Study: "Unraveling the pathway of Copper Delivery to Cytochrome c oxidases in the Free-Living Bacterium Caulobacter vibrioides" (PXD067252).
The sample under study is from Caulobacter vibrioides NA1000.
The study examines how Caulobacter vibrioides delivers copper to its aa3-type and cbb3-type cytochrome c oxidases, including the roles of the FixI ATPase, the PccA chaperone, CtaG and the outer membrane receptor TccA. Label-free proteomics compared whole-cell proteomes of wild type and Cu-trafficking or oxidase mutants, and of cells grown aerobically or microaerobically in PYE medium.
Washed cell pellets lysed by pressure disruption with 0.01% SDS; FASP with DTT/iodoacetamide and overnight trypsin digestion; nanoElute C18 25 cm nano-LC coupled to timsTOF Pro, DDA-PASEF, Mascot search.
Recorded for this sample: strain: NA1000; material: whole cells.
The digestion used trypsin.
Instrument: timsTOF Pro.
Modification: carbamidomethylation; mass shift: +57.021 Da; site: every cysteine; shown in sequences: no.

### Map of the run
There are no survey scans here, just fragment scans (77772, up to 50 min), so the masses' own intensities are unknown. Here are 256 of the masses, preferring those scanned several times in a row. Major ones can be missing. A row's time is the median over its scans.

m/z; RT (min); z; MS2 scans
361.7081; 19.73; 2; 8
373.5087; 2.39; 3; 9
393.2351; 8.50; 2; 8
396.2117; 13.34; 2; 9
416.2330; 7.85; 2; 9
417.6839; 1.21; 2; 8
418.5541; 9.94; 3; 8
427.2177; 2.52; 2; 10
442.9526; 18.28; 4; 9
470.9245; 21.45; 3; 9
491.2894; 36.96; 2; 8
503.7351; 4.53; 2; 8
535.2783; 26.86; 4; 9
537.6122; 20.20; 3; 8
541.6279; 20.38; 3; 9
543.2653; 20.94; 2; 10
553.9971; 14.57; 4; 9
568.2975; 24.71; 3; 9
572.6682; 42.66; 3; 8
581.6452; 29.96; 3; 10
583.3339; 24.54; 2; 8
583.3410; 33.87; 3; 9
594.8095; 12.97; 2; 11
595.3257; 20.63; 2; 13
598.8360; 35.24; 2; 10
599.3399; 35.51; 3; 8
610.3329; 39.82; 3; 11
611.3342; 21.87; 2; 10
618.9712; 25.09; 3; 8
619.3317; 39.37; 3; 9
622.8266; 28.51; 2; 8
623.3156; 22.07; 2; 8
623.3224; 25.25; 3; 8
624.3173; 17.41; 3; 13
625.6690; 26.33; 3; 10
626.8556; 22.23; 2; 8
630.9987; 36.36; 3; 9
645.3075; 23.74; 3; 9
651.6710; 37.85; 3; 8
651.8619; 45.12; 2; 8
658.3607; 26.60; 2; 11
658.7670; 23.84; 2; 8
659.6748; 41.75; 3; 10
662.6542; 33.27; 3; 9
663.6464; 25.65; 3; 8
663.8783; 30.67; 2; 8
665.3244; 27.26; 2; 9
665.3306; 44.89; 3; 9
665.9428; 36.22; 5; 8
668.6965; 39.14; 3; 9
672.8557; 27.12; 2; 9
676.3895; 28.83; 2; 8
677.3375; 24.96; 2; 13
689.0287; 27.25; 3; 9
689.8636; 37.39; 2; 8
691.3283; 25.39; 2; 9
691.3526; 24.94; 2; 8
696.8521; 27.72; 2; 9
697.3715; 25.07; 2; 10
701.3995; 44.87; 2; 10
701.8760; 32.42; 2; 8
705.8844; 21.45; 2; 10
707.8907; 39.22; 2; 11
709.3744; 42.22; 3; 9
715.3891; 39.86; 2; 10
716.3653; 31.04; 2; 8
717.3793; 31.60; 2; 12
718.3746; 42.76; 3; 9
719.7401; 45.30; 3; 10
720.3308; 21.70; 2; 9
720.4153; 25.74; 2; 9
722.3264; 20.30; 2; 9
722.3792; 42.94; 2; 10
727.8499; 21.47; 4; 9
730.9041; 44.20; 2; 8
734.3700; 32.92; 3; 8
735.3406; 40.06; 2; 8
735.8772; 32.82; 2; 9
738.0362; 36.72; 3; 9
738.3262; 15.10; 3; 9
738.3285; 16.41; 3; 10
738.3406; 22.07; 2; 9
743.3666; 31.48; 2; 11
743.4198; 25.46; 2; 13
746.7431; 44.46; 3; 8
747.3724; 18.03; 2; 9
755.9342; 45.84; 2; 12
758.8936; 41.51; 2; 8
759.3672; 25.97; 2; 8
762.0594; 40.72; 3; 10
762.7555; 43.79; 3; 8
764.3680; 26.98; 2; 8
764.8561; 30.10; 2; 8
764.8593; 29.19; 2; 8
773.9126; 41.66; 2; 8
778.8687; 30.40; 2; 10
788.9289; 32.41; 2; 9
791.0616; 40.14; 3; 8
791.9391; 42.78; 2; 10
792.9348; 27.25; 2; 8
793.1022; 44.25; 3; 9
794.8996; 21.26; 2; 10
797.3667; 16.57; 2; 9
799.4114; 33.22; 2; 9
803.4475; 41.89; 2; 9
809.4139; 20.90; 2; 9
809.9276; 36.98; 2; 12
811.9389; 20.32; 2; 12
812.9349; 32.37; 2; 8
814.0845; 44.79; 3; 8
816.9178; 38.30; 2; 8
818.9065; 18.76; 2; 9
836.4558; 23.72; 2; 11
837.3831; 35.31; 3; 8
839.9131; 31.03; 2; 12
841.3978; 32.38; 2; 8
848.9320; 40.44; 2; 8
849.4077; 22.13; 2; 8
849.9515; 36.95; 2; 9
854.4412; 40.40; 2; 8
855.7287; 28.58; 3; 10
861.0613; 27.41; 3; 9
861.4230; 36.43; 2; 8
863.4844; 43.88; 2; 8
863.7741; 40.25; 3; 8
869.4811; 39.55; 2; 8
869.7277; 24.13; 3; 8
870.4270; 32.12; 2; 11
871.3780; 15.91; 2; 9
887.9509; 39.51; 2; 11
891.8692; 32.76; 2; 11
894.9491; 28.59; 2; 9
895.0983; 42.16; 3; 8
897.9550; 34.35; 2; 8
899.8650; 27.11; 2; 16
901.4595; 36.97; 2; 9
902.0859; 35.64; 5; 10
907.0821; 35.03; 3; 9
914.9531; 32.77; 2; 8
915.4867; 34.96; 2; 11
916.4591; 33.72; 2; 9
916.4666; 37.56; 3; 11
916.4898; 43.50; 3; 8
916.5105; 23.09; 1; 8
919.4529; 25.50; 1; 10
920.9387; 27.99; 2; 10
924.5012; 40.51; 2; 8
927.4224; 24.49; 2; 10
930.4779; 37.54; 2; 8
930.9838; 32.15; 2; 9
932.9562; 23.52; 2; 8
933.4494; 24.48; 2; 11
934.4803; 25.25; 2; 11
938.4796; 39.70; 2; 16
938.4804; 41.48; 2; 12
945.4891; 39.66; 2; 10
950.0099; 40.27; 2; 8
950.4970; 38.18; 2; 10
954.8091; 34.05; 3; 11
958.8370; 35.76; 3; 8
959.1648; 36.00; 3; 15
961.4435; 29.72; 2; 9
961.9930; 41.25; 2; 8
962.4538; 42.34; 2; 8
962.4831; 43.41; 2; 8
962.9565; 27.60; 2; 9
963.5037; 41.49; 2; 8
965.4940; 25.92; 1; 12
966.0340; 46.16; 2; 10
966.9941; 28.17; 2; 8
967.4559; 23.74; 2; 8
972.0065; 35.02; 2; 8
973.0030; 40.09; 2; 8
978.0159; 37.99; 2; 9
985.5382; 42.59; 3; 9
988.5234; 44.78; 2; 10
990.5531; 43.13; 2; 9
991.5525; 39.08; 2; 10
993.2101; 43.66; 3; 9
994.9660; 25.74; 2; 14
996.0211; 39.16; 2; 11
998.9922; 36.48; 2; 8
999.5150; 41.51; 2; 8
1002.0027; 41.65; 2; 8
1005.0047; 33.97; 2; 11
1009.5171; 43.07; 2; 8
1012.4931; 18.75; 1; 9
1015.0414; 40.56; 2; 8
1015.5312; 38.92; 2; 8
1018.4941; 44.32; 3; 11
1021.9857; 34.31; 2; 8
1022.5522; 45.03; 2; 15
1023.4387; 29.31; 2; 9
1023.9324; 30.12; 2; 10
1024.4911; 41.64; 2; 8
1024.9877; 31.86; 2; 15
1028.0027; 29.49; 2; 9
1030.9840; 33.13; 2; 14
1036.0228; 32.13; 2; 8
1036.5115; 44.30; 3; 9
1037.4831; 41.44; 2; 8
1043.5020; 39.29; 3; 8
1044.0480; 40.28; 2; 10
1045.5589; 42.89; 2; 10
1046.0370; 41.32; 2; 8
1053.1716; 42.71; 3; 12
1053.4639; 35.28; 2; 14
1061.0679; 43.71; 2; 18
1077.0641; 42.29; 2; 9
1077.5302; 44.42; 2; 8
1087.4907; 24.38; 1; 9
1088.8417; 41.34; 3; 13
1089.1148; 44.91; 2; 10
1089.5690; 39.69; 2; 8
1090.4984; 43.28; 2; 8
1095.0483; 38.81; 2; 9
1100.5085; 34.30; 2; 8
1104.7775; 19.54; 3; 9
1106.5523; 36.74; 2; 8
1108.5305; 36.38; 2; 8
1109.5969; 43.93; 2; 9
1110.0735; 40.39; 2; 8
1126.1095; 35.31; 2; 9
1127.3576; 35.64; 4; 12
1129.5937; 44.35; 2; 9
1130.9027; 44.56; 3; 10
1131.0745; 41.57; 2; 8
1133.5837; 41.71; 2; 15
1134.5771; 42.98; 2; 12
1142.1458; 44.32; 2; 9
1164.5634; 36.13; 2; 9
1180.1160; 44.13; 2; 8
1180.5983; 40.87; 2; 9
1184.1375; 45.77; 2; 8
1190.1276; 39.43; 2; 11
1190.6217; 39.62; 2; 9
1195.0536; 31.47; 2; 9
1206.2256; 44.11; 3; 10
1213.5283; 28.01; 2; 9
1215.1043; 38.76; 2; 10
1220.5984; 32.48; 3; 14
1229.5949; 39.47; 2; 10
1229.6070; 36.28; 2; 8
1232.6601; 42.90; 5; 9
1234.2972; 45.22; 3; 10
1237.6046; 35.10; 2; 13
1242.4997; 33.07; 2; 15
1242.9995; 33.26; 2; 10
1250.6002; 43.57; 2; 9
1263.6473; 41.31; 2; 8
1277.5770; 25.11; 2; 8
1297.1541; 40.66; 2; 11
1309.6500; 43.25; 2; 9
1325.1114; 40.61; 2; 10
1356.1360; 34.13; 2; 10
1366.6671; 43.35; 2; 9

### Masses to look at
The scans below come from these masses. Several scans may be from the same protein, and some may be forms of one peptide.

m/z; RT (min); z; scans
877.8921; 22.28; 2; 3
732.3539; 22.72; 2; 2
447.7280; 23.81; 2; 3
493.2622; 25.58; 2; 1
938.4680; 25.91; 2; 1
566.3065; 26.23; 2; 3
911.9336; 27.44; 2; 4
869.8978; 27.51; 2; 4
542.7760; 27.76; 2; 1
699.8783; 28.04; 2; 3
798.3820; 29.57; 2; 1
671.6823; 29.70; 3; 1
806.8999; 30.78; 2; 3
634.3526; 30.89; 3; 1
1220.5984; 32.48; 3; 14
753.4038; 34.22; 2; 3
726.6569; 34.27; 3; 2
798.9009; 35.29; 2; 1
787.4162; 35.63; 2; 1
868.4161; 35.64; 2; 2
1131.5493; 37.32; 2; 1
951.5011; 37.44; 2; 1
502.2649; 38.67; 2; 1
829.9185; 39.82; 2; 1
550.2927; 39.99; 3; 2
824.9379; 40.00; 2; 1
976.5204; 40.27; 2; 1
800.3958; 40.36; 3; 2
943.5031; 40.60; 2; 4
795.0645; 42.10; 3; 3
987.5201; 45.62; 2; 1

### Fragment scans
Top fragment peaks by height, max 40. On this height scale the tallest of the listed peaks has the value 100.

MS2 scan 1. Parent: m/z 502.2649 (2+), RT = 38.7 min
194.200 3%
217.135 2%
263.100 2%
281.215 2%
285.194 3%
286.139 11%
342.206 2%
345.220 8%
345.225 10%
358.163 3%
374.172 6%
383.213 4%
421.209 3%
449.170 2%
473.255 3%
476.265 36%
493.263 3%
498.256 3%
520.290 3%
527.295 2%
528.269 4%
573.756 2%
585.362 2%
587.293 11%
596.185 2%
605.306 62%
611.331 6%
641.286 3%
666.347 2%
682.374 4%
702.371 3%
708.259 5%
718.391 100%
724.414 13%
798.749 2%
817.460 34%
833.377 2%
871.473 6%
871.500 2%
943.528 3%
Peak annotations:
345.225: y3 +LGR
476.265: y4 +M
605.306: y5 +E
718.391: y6 +L
817.460: y7 +V
286.139: b3 +DAV
528.269: b5 +LE
587.293: y5-H2O
871.473: y8-NH3
493.263: p-H2O(2+)
374.172: int. LEM
Best match: DAVLEMLGR [very strong, 99%]

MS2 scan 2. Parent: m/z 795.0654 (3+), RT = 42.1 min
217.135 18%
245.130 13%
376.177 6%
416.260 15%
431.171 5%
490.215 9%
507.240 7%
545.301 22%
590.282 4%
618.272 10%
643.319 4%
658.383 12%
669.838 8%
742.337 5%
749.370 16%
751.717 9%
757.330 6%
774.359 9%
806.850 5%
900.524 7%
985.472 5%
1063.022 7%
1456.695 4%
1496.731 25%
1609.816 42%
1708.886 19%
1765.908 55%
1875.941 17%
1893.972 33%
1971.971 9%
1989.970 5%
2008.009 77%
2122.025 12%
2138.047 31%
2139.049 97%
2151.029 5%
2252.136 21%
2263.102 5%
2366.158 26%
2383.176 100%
Peak annotations:
416.260: y4
545.301: y5 +E
658.383: y6 +L
900.524: y8 +EI
669.838: y12(2+)
1496.731: y14 +AS
1609.816: y15 +I
1708.886: y16 +V
1765.908: y17 +G
1893.972: y18 +Q
2008.009: y19 +N
2139.049: y20 +M
2252.136: y21 +L
245.130: b2 +ML
376.177: b3 +M
490.215: b4 +N
618.272: b5 +Q
774.359: b7 +GV
742.337: b14(2+)
806.850: b15(2+) +E
2138.047: b20
1875.941: y18-H2O
1989.970: y19-H2O
2122.025: y20-NH3
757.330: b7-NH3
217.135: a2
590.282: a5
2383.176: p
431.171: int. MNQG
Best match: MLMNQGVIASHDGEEILEGLAR [very strong, 99%]

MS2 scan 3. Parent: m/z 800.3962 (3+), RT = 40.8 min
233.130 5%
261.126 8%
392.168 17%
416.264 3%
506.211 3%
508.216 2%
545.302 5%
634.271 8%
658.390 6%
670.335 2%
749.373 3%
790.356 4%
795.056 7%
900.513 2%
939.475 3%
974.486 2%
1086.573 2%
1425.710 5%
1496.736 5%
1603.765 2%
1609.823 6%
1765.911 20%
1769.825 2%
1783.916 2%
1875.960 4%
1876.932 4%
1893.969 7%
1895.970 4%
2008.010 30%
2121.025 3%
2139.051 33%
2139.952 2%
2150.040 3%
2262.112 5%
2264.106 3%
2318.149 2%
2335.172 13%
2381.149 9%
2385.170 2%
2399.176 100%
Against scan 2, this peptide measures about 15.99 Da heavier. Recurring here: scan 2's y6, y8, y14, y15, y17, y18, y19 and y20. Moved by the same mass: that scan's b2 to 261.126, b3 to 392.168, b4 to 506.211, b5 to 634.271, b7 to 790.356.
Peak annotations:
416.264: y4
545.302: y5 +E
658.390: y6 +L
900.513: y8 +EI
1086.573: y10 +GE
1425.710: y13 +SHD
1496.736: y14 +A
1609.823: y15 +I
1765.911: y17 +GV
1893.969: y18 +Q
2008.010: y19 +N
2139.051: y20 +M
261.126: b2 +M[Oxidation]L
392.168: b3 +M
506.211: b4 +N
634.271: b5 +Q
790.356: b7 +GV
974.486: b9 +IA
1875.960: y18-H2O
1876.932: y18-NH3
2121.025: y20-H2O
233.130: a2
2399.176: p
Best match: M[Oxidation]LMNQGVIASHDGEEILEGLAR [strong, 95%]

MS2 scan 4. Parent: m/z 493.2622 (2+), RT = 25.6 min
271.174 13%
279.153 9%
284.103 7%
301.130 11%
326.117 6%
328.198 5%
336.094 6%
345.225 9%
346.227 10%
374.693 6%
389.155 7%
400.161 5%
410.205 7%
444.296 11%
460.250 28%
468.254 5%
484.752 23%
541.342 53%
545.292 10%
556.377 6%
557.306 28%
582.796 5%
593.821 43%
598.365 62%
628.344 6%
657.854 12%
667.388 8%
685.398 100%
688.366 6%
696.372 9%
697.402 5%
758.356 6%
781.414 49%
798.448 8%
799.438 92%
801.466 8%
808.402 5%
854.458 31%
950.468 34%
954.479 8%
Peak annotations:
345.225: y3 +AVR
444.296: y4 +V
541.342: y5 +P
271.174: y5(2+)
598.365: y6 +G
685.398: y7 +S
799.438: y8 +N
301.130: b2 +WN
328.198: y3-NH3
667.388: y7-H2O
284.103: b2-NH3
484.752: p-NH3(2+)
Best match: WNSGPVAVR [very strong, 99%]
Apparently also in the isolation window: YGAPPHGGLAPGIDR, charge 3, m/z 493.25; its peaks: y4 460.250, y5 557.306, y6 628.344, y8 798.448

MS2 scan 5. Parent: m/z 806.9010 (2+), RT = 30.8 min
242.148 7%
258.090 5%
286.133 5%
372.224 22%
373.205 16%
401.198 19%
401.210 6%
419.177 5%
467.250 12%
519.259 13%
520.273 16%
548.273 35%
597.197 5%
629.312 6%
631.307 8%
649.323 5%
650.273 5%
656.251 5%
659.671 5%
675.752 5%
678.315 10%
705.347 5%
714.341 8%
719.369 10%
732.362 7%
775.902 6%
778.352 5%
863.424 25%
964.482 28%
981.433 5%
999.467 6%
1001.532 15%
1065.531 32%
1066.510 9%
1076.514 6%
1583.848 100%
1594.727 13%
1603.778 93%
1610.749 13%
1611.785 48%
Peak annotations:
372.224: y3 +PQK
519.259: y4 +M[Oxidation]
719.369: y6 +SI
863.424: y8 +GS
964.482: y9 +T
1065.531: y10 +T
401.198: b4
548.273: b5 +F
649.323: b6 +T
981.433: b10
631.307: b6-H2O
732.362: b7-H2O
1076.514: b11-H2O
373.205: a4
520.273: a5
Best match: LTDAFTTGSSIM[Oxidation]PQK [very strong, 99%]

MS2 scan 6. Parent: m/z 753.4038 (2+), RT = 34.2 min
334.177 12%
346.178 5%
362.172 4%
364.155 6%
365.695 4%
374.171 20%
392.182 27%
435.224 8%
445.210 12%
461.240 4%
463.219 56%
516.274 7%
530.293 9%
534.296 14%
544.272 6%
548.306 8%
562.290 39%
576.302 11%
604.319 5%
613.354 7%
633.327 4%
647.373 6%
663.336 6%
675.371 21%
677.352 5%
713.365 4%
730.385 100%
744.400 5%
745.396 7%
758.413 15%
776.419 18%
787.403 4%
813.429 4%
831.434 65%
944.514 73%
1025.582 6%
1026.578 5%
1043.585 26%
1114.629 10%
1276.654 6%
Peak annotations:
633.327: y7
730.385: y8 +P
365.695: y8(2+)
831.434: y9 +T
1043.585: y11 +VL
1114.629: y12 +A
392.182: b3 +EVY
463.219: b4 +A
562.290: b5 +V
675.371: b6 +L
776.419: b7 +T
944.514: b9 +PA
713.365: y8-NH3
813.429: y9-H2O
1025.582: y11-H2O
374.171: b3-H2O
445.210: b4-H2O
544.272: b5-H2O
758.413: b7-H2O
435.224: a4
534.296: a5
647.373: a6
744.400: p-H2O(2+)
334.177: int. VYA
1026.578: y11-H2O M+1
Best match: EVYAVLTPAASAASR [very strong, 99%]

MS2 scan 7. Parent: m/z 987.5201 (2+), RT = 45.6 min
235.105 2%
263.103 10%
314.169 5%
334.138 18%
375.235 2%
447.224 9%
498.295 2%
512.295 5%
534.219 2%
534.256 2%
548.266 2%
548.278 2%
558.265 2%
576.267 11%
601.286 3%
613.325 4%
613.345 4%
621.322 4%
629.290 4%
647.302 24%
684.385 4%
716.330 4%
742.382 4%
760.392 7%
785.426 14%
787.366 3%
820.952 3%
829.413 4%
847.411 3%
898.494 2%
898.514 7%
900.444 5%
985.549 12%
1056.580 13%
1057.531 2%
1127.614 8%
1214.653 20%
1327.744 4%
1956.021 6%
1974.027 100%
Peak annotations:
375.235: y3 +LSR
512.295: y4 +H
613.345: y5 +T
684.385: y6 +A
785.426: y7 +T
898.514: y8 +I
985.549: y9 +S
1056.580: y10 +A
1127.614: y11 +A
1214.653: y12 +S
1327.744: y13 +L
820.952: y16(2+) +LEA
263.103: b2 +DF
334.138: b3 +A
447.224: b4 +L
576.267: b5 +E
647.302: b6 +A
760.392: b7 +L
847.411: b8 +S
558.265: b5-H2O
629.290: b6-H2O
742.382: b7-H2O
829.413: b8-H2O
235.105: a2
1974.027: p
314.169: int. ALE
Best match: DFALEALSAASITATHLSR [very strong, 99%]

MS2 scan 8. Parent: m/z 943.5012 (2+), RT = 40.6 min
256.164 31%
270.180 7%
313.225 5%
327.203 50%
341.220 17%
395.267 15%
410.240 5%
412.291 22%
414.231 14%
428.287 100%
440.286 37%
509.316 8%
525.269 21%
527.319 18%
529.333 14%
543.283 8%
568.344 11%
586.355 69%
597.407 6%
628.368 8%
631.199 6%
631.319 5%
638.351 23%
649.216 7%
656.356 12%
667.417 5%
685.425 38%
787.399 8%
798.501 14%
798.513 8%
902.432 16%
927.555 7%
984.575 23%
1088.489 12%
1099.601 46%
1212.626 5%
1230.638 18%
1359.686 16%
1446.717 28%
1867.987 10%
Peak annotations:
428.287: y4
529.333: y5 +T
586.355: y6 +G
685.425: y7 +V
798.513: y8 +I
927.555: y9 +E
984.575: y10 +G
1099.601: y11 +D
1230.638: y12 +M
1359.686: y13 +E
1446.717: y14 +S
256.164: b3 +GVV
327.203: b4 +A
440.286: b5 +L
527.319: b6 +S
656.356: b7 +E
787.399: b8 +M
902.432: b9 +D
1088.489: b11 +GE
313.225: y3-H2O
568.344: y6-H2O
667.417: y7-H2O
1212.626: y12-H2O
509.316: b6-H2O
638.351: b7-H2O
412.291: a5
628.368: a7
270.180: int. VVA
Best match: GVVALSEMDGEIVGTPAIK [very strong, 99%]

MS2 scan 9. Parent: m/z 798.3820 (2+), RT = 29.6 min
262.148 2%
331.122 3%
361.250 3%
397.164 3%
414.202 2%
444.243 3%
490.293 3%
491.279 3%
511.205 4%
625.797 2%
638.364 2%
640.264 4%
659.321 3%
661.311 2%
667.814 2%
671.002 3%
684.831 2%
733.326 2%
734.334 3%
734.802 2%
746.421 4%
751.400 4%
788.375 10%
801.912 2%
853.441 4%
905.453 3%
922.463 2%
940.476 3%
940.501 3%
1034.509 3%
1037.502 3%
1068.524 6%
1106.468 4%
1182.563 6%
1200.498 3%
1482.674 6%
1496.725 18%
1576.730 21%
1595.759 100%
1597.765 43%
Peak annotations:
361.250: y3 +LTK
490.293: y4 +E
751.400: y6 +NF
1068.524: y9 +EST
1182.563: y10 +N
1482.674: y13 +N[Deamidated]GQ
414.202: b4
1106.468: b10
922.463: y8-NH3
733.326: y13-NH3(2+)
397.164: b4-NH3
511.205: b5-NH3
640.264: b6-NH3
1595.759: p
Best match: LN[Deamidated]GQNESTNFELTK [moderate, 80%] / LNGQ[Deamidated]NESTNFELTK [very weak, 10%]
The site of the modification is ambiguous.

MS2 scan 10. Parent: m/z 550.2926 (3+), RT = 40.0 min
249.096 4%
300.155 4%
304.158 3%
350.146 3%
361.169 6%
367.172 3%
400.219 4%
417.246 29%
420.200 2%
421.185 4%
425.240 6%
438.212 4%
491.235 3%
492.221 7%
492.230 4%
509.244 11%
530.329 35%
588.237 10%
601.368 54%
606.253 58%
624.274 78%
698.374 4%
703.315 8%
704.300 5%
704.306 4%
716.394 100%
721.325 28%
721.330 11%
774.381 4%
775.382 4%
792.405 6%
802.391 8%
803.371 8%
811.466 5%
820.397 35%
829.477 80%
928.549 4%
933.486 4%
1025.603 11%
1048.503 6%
Peak annotations:
304.158: y2 +ER
417.246: y3 +L
530.329: y4 +I
601.368: y5 +A
716.394: y6 +D
829.477: y7 +L
928.549: y8 +V
1025.603: y9 +P
367.172: b3 +QHT
438.212: b4 +A
509.244: b5 +A
624.274: b6 +D
721.325: b7 +P
361.169: b7(2+)
820.397: b8 +V
933.486: b9 +L
1048.503: b10 +D
400.219: y3-NH3
811.466: y7-H2O
249.096: b2-NH3
350.146: b3-NH3
420.200: b4-H2O
421.185: b4-NH3
491.235: b5-H2O
492.221: b5-NH3
703.315: b7-H2O
704.300: b7-NH3
802.391: b8-H2O
803.371: b8-NH3
792.405: a8
300.155: int. LDA
425.240: int. DPVL
Best match: QHTAADPVLDAILER [very strong, 99%]

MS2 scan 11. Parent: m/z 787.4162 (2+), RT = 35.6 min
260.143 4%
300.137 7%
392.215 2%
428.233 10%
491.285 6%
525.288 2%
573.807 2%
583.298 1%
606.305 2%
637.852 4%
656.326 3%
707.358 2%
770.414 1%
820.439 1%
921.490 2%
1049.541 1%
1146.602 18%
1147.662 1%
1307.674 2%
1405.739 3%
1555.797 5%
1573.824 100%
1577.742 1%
Peak annotations:
392.215: y4
491.285: y5 +V
606.305: y6 +D
707.358: y7 +T
820.439: y8 +L
921.490: y9 +T
1049.541: y11 +GA
1146.602: y12 +P
573.807: y12(2+)
637.852: y13(2+) +K
1405.739: y14 +M
300.137: b3 +PAM
428.233: b4 +K
525.288: b5 +P
583.298: b12-NH3(2+)
1573.824: p
Best match: PAMKPGATLTDVGSTK [very strong, 99%]

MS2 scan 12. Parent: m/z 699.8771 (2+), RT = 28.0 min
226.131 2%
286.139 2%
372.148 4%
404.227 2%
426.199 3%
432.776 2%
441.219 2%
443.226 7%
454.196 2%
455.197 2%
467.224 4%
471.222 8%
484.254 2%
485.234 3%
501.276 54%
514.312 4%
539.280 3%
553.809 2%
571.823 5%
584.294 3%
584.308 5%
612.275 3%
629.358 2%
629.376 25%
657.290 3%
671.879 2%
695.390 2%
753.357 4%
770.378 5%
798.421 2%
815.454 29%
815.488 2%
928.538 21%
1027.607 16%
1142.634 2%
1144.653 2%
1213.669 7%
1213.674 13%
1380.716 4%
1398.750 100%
Peak annotations:
404.227: y4
501.276: y5 +P
629.376: y6 +K
815.454: y7 +W
928.538: y8 +L
1027.607: y9 +V
514.312: y9(2+)
1142.634: y10 +D
571.823: y10(2+)
1213.669: y11 +A
372.148: b4
471.222: b5 +V
584.308: b6 +L
770.378: b7 +W
484.254: y5-NH3
798.421: y7-NH3
454.196: b5-NH3
753.357: b7-NH3
443.226: a5
1398.750: p
286.139: int. ADV
Best match: GQADVLWKPGATR [very strong, 99%]

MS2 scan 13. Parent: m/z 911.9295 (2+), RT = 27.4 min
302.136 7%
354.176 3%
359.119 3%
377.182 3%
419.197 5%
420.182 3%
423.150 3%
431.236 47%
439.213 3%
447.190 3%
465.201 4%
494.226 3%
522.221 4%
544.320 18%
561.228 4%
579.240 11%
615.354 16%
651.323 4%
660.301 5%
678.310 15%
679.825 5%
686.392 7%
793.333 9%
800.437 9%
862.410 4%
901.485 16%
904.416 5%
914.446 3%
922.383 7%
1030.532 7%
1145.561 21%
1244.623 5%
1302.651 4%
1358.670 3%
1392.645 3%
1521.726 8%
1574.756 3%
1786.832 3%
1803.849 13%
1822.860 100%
Peak annotations:
431.236: y4
544.320: y5 +I
615.354: y6 +A
686.392: y7 +A
800.437: y8 +N
901.485: y9 +T
1030.532: y10 +E
1145.561: y11 +D
1244.623: y12 +V
651.323: y13(2+) +G
1358.670: y14 +G
679.825: y14(2+)
1521.726: y15 +Y
862.410: y17(2+) +DS
302.136: b3 +VDS
465.201: b4 +Y
522.221: b5 +G
579.240: b6 +G
678.310: b7 +V
793.333: b8 +D
922.383: b9 +E
1392.645: b14
447.190: b4-H2O
561.228: b6-H2O
660.301: b7-H2O
494.226: a5
1822.860: p
377.182: int. YGGV
423.150: int. DSYG
Best match: VDSYGGVDETNAAIGQAR [very strong, 99%]

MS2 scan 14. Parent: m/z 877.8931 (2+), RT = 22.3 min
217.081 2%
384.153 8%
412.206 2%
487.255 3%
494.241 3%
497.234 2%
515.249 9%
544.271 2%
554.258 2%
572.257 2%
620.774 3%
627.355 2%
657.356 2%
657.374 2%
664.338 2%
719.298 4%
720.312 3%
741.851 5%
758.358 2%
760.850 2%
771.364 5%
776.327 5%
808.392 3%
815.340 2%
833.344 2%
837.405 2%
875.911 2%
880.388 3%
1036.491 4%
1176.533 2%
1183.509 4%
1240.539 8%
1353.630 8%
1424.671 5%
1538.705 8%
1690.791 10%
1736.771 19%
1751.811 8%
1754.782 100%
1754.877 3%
Peak annotations:
494.241: y4
664.338: y6 +GL
808.392: y8 +SG
1036.491: y11 +GGN
1183.509: y12 +M[Oxidation]
1240.539: y13 +G
620.774: y13(2+)
1353.630: y14 +L
1424.671: y15 +A
1538.705: y17 +GG
217.081: b2 +SE
515.249: b6
572.257: b7 +G
719.298: b8 +M[Oxidation]
776.327: b9 +G
833.344: b10 +G
760.850: y17-H2O(2+)
384.153: b5-H2O
497.234: b6-H2O
554.258: b7-H2O
815.340: b10-H2O
544.271: a7
1754.782: p
Best match: SEGGALGM[Oxidation]GGNSGGLM[Oxidation]TAR [very strong, 99%]

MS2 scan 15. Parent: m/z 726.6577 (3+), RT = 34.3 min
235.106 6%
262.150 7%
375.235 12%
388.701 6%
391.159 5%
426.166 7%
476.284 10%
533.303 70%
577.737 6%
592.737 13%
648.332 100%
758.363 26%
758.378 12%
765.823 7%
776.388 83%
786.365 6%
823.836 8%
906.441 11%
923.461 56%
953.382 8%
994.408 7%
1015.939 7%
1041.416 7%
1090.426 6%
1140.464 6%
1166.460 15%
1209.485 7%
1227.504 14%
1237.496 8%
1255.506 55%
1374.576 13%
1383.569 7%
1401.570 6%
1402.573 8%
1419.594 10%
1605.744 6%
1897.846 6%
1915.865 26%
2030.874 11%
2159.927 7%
Peak annotations:
262.150: y2 +SR
375.235: y3 +I
476.284: y4 +T
533.303: y5 +G
648.332: y6 +D
776.388: y7 +Q
388.701: y7(2+)
923.461: y8 +F
1605.744: y16
1915.865: y18 +YF
2030.874: y19 +D
1015.939: y19(2+)
426.166: b3 +FDY
953.382: b8
592.737: b11(2+) +SSG
1255.506: b12 +A
1402.573: b13 +F
765.823: b14(2+) +Q
758.378: y7-H2O
906.441: y8-NH3
1897.846: y18-H2O
1166.460: b11-H2O
1237.496: b12-H2O
235.106: a2
1227.504: a12
1374.576: a13
391.159: int. FQD
Best match: FDYFGHGESSGAFQDGTISR [very strong, 99%]

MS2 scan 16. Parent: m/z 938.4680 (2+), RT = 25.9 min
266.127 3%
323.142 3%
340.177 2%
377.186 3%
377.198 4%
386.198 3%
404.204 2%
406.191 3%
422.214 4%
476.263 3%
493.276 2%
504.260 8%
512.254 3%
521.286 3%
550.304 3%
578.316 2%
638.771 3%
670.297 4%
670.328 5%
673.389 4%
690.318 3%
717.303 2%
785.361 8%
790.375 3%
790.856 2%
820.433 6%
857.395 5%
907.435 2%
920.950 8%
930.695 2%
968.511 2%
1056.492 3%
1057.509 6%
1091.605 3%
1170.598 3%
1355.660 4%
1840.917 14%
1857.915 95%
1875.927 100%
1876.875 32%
Peak annotations:
512.254: y4
670.328: y6 +AS
785.361: y7 +D
1056.492: y10 +TVA
1355.660: y13 +GEI
266.127: b2 +QH
323.142: b3 +G
422.214: b4 +V
521.286: b5 +V
820.433: b8 +GEI
1091.605: b11 +TVA
404.204: b4-H2O
504.260: b5-NH3
690.318: b7-NH3
1875.927: p
Best match: QHGVVGEITVADASEAHR [strong, 90%]

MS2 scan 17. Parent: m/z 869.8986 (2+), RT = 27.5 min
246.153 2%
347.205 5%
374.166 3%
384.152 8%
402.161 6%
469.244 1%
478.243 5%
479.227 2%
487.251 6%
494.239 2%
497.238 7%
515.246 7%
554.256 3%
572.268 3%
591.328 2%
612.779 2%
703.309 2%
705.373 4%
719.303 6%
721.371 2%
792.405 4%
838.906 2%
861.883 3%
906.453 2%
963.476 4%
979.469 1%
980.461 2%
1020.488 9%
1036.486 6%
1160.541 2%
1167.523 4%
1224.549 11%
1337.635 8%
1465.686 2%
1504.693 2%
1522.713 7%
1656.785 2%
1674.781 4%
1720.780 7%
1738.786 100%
Relative to scan 14, the neutral mass is about 15.99 Da lighter. Shared peaks include scan 14's b6, b7 and b8. Moved by the same mass: scan 14's y4 to 478.243, y8 to 792.405, y11 to 1020.488, y12 to 1167.523, y13 to 1224.549.
Peak annotations:
246.153: y2 +AR
347.205: y3 +T
478.243: y4 +M
591.328: y5 +L
705.373: y7 +GG
792.405: y8 +S
906.453: y9 +N
963.476: y10 +G
1020.488: y11 +G
1167.523: y12 +M[Oxidation]
1224.549: y13 +G
612.779: y13(2+)
1337.635: y14 +L
1465.686: y16 +GA
1522.713: y17 +G
402.161: b5
515.246: b6 +L
572.268: b7 +G
719.303: b8 +M[Oxidation]
1160.541: y13-CH4SO
1504.693: y17-H2O
384.152: b5-H2O
497.238: b6-H2O
554.256: b7-H2O
374.166: a5
487.251: a6
1738.786: p
Best match: SEGGALGM[Oxidation]GGNSGGLMTAR [very strong, 99%]

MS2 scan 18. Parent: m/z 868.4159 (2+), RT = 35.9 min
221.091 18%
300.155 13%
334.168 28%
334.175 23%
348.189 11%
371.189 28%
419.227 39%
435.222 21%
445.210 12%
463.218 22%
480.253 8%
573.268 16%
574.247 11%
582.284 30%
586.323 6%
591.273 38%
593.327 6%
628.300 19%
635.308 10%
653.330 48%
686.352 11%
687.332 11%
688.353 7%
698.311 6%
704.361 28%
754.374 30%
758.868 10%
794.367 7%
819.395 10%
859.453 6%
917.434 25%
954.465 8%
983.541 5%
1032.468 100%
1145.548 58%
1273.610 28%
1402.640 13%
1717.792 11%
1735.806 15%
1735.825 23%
Peak annotations:
348.189: y3 +SNK
419.227: y4 +A
582.284: y5 +Y
653.330: y6 +A
754.374: y7 +T
917.434: y8 +Y
1032.468: y9 +D
1145.548: y10 +I
573.268: y10(2+)
1273.610: y11 +Q
1402.640: y12 +E
221.091: b2 +GY
334.175: b3 +L
463.218: b4 +E
591.273: b5 +Q
704.361: b6 +I
819.395: b7 +D
635.308: y6-H2O
628.300: y11-H2O(2+)
445.210: b4-H2O
574.247: b5-NH3
686.352: b6-H2O
687.332: b6-NH3
435.222: a4
1735.825: p
Best match: GYLEQIDYTAYASNK [very strong, 99%]

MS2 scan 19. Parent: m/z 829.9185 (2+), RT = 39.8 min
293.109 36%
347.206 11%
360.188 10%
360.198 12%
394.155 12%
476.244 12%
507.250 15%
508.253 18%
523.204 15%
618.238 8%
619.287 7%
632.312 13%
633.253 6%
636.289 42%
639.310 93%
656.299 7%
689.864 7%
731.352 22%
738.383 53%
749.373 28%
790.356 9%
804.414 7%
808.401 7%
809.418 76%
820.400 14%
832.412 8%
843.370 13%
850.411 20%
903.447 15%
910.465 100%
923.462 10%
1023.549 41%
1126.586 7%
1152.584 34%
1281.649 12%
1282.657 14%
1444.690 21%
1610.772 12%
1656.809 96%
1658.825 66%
Peak annotations:
347.206: y3 +ATR
476.244: y4 +E
639.310: y5 +Y
738.383: y6 +V
809.418: y7 +A
910.465: y8 +T
1023.549: y9 +L
1152.584: y10 +E
1281.649: y11 +E
1444.690: y12 +Y
507.250: b4
636.289: b5 +E
749.373: b6 +L
850.411: b7 +T
632.312: y11-H2O(2+)
360.188: b3-H2O
731.352: b6-H2O
832.412: b7-H2O
903.447: b8-H2O
1658.825: p
523.204: int. TYEE
1282.657: y11 M+1
Best match: LTYEELTAVYEATR [very strong, 99%]

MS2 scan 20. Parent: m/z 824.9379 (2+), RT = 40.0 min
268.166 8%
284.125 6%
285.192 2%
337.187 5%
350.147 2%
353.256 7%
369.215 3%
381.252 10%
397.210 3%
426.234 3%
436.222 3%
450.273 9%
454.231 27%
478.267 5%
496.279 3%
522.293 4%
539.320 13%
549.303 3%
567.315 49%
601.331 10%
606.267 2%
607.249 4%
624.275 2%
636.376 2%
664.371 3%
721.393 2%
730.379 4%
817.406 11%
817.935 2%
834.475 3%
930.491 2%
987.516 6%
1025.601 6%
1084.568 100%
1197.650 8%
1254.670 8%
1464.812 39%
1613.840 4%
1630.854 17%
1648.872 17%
Peak annotations:
1025.601: y9
624.275: b6
350.147: b3-NH3
606.267: b6-H2O
607.249: b6-NH3
1648.872: p
Best match: QHTAADPVLDAILER [weak, 60%]
Apparently also in the isolation window: DAPIGLPGLSEPETVR, charge 2, m/z 825.94; its peaks: b3 284.125, b4 397.210, b5 454.231, b6 567.315, y5 601.331, b7 664.371, b8 721.393, y7 817.406, b9 834.475, y8 930.491, y9 987.516, y10 1084.568, y11 1197.650, y12 1254.670, y14 1464.812

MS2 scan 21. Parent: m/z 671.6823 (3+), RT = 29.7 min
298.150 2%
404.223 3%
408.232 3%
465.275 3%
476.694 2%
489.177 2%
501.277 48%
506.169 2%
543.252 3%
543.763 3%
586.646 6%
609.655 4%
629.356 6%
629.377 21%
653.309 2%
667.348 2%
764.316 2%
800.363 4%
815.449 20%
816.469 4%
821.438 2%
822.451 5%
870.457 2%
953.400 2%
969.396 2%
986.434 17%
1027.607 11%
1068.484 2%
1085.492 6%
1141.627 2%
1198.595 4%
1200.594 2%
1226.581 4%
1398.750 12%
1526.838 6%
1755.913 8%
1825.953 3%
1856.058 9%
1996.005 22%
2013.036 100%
Against scan 12, this peptide measures about 614.29 Da heavier. Shared peaks include that scan's y4, y5, y6, y7 and y9. Shifted by that mass, divided by the ion's charge: scan 12's b4 to 986.434 (b9 here), b5 to 1085.492 (b10 here), b6 to 1198.595 (b11 here), y9(2+) to 821.438 (y15(2+) here).
Peak annotations:
404.223: y4
501.277: y5 +P
629.377: y6 +K
815.449: y7 +W
408.232: y7(2+)
1027.607: y9 +VL
1398.750: y13
1526.838: y14 +K
821.438: y15(2+) +D
1755.913: y16 +N
609.655: y17(3+) +A
800.363: b7
986.434: b9 +AD
1085.492: b10 +V
543.252: b10(2+)
1198.595: b11 +L
969.396: b9-NH3
1068.484: b10-NH3
2013.036: p
Best match: WANDKGQADVLWKPGATR [very strong, 99%]

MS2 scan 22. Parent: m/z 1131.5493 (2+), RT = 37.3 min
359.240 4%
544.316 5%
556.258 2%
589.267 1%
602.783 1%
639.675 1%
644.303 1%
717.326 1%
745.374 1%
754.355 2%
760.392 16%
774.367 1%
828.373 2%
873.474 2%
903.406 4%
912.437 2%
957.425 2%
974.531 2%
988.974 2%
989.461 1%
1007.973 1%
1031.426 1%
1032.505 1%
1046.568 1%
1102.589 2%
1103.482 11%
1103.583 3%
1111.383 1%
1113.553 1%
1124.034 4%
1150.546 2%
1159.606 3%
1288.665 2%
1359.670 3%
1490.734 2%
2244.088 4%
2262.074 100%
Peak annotations:
359.240: y3 +LAR
544.316: y5 +GQ
760.392: y7 +SE
873.474: y8 +L
974.531: y9 +T
1102.589: y11 +GA
1159.606: y12 +G
1288.665: y13 +E
1359.670: y14 +A
1490.734: y15 +M
988.974: y20(2+)
644.303: b6
903.406: b8 +QM
1103.482: b10 +AE
754.355: b7-H2O
957.425: b9-NH3
2262.074: p
Best match: WVSEAAQMAEGGATLSEGQLAR [very strong, 99%]

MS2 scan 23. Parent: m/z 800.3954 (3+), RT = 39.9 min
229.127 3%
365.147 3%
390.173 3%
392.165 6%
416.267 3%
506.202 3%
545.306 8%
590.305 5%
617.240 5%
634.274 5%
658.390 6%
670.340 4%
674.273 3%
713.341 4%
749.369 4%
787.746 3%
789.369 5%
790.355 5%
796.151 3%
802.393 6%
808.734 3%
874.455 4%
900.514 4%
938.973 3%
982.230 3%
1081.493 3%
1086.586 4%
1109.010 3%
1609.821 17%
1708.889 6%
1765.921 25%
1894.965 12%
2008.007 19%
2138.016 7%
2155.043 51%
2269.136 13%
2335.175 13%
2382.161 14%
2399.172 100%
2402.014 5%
The same precursor as scan 3. A modification may sit on another residue here, which would move the fragments between the two sites. The peaks in common include that scan's y4, y5, y6, y8, y10, y15, y17 and y19.
Peak annotations:
416.267: y4
545.306: y5 +E
658.390: y6 +L
900.514: y8 +EI
1086.586: y10 +GE
713.341: y13(2+) +SHD
1609.821: y15 +IA
1708.889: y16 +V
1765.921: y17 +G
2008.007: y19 +NQ
2155.043: y20 +M[Oxidation]
392.165: b3 +MLM[Oxidation]
506.202: b4 +N
634.274: b5 +Q
790.355: b7 +GV
229.127: y2-NH3
874.455: y17-H2O(2+)
938.973: y18-NH3(2+)
2138.016: y20-NH3
617.240: b5-NH3
674.273: b6-NH3
2399.172: p
Best match: MLM[Oxidation]NQGVIASHDGEEILEGLAR [weak, 60%] / M[Oxidation]LMNQGVIASHDGEEILEGLAR [weak, 40%]
The site of the modification is ambiguous.

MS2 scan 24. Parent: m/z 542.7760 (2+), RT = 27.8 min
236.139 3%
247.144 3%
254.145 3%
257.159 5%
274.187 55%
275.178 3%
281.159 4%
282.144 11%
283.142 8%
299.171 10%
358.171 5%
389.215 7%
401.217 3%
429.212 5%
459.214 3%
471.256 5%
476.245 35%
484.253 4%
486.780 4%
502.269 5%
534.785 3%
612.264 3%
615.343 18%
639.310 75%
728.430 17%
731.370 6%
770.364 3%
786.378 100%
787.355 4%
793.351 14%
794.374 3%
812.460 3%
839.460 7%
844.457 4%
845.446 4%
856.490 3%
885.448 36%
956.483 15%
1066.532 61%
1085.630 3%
Peak annotations:
274.187: y2 +VR
389.215: y3 +D
476.245: y4 +S
639.310: y5 +Y
786.378: y6 +F
885.448: y7 +V
956.483: y8 +A
299.171: b3 +QAV
257.159: y2-NH3
459.214: y4-NH3
281.159: b3-H2O
282.144: b3-NH3
429.212: b4-NH3
793.351: b7-H2O
247.144: int. VF
Best match: QAVFYSDVR [very strong, 99%]
Apparently also in the isolation window: TGAQLLETPR, charge 2, m/z 543.30; its peaks: b4 358.171, b5 471.256, y5 615.343, y6 728.430, y7 856.490

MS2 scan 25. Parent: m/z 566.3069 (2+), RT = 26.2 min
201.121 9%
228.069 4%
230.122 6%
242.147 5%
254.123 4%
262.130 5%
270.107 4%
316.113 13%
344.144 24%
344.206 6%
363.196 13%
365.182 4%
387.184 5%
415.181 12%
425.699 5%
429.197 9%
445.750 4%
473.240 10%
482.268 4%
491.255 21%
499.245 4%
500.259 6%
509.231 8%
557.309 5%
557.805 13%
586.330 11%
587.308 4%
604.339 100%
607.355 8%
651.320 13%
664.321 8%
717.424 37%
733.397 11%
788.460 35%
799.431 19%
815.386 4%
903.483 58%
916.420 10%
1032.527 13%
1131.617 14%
Peak annotations:
363.196: y3 +STR
491.255: y4 +Q
604.339: y5 +L
717.424: y6 +I
788.460: y7 +A
903.483: y8 +D
1032.527: y9 +E
344.144: b3 +VED
415.181: b4 +A
473.240: y4-H2O
586.330: y5-H2O
587.308: y5-NH3
201.121: a2
387.184: a4
242.147: int. LQ
316.113: int. EDA
429.197: int. EDAI
Best match: VEDAILQSTR [very strong, 99%]

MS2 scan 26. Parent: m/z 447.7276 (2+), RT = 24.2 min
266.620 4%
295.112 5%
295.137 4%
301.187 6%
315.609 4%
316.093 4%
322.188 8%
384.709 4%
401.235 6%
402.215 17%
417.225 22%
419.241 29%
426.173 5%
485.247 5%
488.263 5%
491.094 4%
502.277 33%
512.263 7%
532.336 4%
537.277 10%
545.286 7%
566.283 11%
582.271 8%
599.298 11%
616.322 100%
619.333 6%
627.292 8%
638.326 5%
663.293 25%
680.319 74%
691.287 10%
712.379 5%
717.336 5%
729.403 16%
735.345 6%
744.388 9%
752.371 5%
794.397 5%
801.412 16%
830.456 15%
Peak annotations:
322.188: y2 +FR
419.241: y3 +P
566.283: y4 +M[Oxidation]
680.319: y5 +N
402.215: y3-NH3
502.277: y4-CH4SO
616.322: y5-CH4SO
663.293: y5-NH3
729.403: y6-CH4SO
301.187: a3
Best match: TLNM[Oxidation]PFR [very strong, 99%]

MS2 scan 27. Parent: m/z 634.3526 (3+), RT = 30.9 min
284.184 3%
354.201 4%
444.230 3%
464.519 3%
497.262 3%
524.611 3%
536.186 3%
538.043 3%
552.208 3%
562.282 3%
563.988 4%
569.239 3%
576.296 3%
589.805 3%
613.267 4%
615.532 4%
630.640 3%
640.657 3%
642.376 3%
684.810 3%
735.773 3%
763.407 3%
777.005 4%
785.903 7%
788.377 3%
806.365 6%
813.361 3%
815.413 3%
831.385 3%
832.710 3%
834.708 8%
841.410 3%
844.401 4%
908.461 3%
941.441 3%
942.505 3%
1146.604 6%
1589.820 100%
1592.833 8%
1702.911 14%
Peak annotations:
1146.604: y12
1589.820: y16
1702.911: y17 +I
444.230: int. PAM[Oxidation]K
Best match: VVIPAM[Oxidation]KPGATLTDVGSTK [weak, 60%]

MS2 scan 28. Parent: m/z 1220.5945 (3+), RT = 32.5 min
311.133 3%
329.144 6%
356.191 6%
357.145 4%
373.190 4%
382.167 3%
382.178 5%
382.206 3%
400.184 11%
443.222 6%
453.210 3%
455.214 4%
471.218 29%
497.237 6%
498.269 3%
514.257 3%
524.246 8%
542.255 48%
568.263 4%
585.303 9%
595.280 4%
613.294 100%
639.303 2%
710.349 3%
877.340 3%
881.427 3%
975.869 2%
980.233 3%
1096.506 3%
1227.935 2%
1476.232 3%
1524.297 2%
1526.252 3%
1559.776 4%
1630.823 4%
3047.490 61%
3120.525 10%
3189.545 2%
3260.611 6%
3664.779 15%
Peak annotations: -
Best match: none found

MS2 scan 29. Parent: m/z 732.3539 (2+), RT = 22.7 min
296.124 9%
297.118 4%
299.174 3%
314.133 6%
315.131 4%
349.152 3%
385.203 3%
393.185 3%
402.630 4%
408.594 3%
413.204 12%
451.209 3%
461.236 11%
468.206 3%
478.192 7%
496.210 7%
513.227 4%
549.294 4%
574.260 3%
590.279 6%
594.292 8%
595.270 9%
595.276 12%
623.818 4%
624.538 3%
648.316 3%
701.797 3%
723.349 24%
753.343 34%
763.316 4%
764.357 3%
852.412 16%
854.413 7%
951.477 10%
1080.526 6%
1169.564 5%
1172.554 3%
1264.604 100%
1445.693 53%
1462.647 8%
Peak annotations:
461.236: y4
590.279: y5 +E
753.343: y6 +Y
852.412: y7 +V
951.477: y8 +V
1080.526: y9 +E
1264.604: y11 +PS
513.227: b5
496.210: b5-NH3
594.292: b6-H2O
595.270: b6-NH3
723.349: p-H2O(2+)
296.124: int. PSE-H2O
297.118: int. GEQ-H2O
314.133: int. PSE
315.131: int. GEQ
413.204: int. PSEV
Best match: QAPSEVVYEGEQK [very strong, 98%]

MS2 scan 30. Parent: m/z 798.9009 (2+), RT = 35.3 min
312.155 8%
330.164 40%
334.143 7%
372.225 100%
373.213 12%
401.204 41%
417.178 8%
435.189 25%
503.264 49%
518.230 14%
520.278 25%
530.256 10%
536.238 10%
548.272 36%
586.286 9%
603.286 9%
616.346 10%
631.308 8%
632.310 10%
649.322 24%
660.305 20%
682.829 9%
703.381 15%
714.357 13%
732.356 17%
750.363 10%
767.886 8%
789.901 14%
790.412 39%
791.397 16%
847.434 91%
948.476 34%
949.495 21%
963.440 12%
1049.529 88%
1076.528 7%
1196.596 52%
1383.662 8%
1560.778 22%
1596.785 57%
Compared with scan 5, this peptide measures about 16.00 Da lighter. Shared peaks include scan 5's b4, b5, b6 and y3. Shifted by that mass: scan 5's y4 to 503.264, y6 to 703.381, y8 to 847.434, y9 to 948.476, y10 to 1049.529.
Peak annotations:
372.225: y3 +PQK
503.264: y4 +M
616.346: y5 +I
703.381: y6 +S
790.412: y7 +S
847.434: y8 +G
948.476: y9 +T
1049.529: y10 +T
1196.596: y11 +F
330.164: b3 +LTD
401.204: b4 +A
548.272: b5 +F
649.322: b6 +T
750.363: b7 +T
682.829: y13-H2O(2+)
312.155: b3-H2O
530.256: b5-H2O
631.308: b6-H2O
732.356: b7-H2O
963.440: b10-H2O
1076.528: b11-H2O
520.278: a5
789.901: p-H2O(2+)
1596.785: p
435.189: int. TDAF
Best match: LTDAFTTGSSIMPQK [very strong, 99%]

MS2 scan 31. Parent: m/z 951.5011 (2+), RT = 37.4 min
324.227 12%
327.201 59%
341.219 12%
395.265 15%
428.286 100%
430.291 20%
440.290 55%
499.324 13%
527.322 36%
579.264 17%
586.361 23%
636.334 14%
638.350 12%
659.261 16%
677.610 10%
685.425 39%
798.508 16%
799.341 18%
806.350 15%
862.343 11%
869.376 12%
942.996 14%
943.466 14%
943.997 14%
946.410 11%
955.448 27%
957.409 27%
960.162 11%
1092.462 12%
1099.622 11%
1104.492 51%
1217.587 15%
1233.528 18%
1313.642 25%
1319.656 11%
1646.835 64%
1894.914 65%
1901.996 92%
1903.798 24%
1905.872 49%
Against scan 8, this peptide measures about 16.00 Da heavier. Shared peaks include scan 8's b4, b5, b6, y4, y6, y7 and y8. Moved by the same mass: that scan's b11 to 1104.492.
Peak annotations:
428.286: y4
586.361: y6 +GT
685.425: y7 +V
798.508: y8 +I
1646.835: y16
327.201: b4
440.290: b5 +L
527.322: b6 +S
1104.492: b11
1217.587: b12 +I
638.350: b7-H2O
499.324: a6
942.996: p-NH3(2+)
1901.996: p
Best match: GVVALSEM[Oxidation]DGEIVGTPAIK [strong, 90%]

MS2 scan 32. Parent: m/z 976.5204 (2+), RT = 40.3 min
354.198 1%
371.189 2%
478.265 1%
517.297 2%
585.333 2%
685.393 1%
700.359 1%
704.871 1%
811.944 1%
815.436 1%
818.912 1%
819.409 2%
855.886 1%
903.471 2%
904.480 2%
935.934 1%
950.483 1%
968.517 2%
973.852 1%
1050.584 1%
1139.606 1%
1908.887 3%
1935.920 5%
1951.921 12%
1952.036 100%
Peak annotations:
517.297: y5
903.471: y9
1139.606: y11 +HV
811.944: y16(2+)
950.483: b9
1952.036: p
Best match: VTELGIAEHVTGDIAEAVK [strong, 90%]

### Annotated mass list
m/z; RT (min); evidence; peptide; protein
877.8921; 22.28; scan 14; SEGGALGM[Oxidation]GGNSGGLM[Oxidation]TAR; Protein-export membrane protein SecG (A0A0H3C945)
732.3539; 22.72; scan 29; QAPSEVVYEGEQK; pstC
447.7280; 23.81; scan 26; TLNM[Oxidation]PFR; argH
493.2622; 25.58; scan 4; WNSGPVAVR; Uncharacterized protein (A0A0H3C660)
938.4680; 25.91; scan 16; QHGVVGEITVADASEAHR; prephenate dehydrogenase (A0A0H3CA35)
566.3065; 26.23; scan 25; VEDAILQSTR; pstC
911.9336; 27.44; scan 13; VDSYGGVDETNAAIGQAR; Corrinoid adenosyltransferase (A0A0H3C685)
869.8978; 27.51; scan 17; SEGGALGM[Oxidation]GGNSGGLMTAR; Protein-export membrane protein SecG (A0A0H3C945)
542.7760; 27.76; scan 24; QAVFYSDVR; pstC
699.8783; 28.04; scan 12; GQADVLWKPGATR; Corrinoid adenosyltransferase (A0A0H3C685)
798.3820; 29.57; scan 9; LN[Deamidated]GQNESTNFELTK (site uncertain); ybgF
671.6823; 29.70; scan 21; WANDKGQADVLWKPGATR; Corrinoid adenosyltransferase (A0A0H3C685)
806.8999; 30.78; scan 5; LTDAFTTGSSIM[Oxidation]PQK; argH
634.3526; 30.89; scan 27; VVIPAM[Oxidation]KPGATLTDVGSTK (uncertain); prephenate dehydrogenase (A0A0H3CA35), if the peptide is right
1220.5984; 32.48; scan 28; not assigned; -
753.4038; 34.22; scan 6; EVYAVLTPAASAASR; argH
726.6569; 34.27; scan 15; FDYFGHGESSGAFQDGTISR; Palmitoyl-protein thioesterase ABHD10, mitochondrial (A0A0H3C5J8)
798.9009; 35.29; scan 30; LTDAFTTGSSIMPQK; argH
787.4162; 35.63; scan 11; PAMKPGATLTDVGSTK; prephenate dehydrogenase (A0A0H3CA35)
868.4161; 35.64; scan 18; GYLEQIDYTAYASNK; Uncharacterized protein (A0A0H3CB42)
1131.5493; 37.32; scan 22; WVSEAAQMAEGGATLSEGQLAR; Uncharacterized protein (A0A0H3CB42)
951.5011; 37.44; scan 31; GVVALSEM[Oxidation]DGEIVGTPAIK; Corrinoid adenosyltransferase (A0A0H3C685)
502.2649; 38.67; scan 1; DAVLEMLGR; prephenate dehydrogenase (A0A0H3CA35)
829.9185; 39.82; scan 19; LTYEELTAVYEATR; Uncharacterized protein (A0A0H3CB42)
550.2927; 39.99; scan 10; QHTAADPVLDAILER; Corrinoid adenosyltransferase (A0A0H3C685)
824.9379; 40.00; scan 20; QHTAADPVLDAILER (uncertain); Corrinoid adenosyltransferase (A0A0H3C685), if the peptide is right
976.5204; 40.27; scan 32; VTELGIAEHVTGDIAEAVK; prephenate dehydrogenase (A0A0H3CA35)
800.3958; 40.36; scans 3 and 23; M[Oxidation]LMNQGVIASHDGEEILEGLAR; argH
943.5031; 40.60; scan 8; GVVALSEMDGEIVGTPAIK; Corrinoid adenosyltransferase (A0A0H3C685)
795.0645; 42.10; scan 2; MLMNQGVIASHDGEEILEGLAR; argH
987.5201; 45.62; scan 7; DFALEALSAASITATHLSR; argH

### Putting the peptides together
- Scans 1, 11, 16 and 32: 4 peptides of prephenate dehydrogenase (CCNA_02307, A0A0H3CA35). These scans cover residues 29-46, 49-67, 90-105 and 251-259 of its 312 residues. Scan 27 may belong here too.
- Scans 2, 3, 5, 6, 7, 23, 26 and 30: 5 peptides of Argininosuccinate lyase (argH, Q9A683). These scans cover residues 41-62, 230-248, 266-280, 374-380 and 418-432 of its 455 residues.
- Scans 8, 10, 12, 13, 21 and 31: 5 peptides of Corrinoid adenosyltransferase (CCNA_00766, A0A0H3C685). These scans cover residues 32-64, 142-160 and 175-192 of its 192 residues. Scan 20 may belong here too.
- Scans 18, 19 and 22: 3 peptides of Uncharacterized protein (CCNA_02105, A0A0H3CB42). These scans cover residues 30-44, 73-94 and 100-113 of its 128 residues.
- Scans 24, 25 and 29: 3 peptides of Phosphate transport system permease protein (pstC, A0A0H3C383). These scans cover residues 69-78, 90-98 and 104-116 of its 477 residues.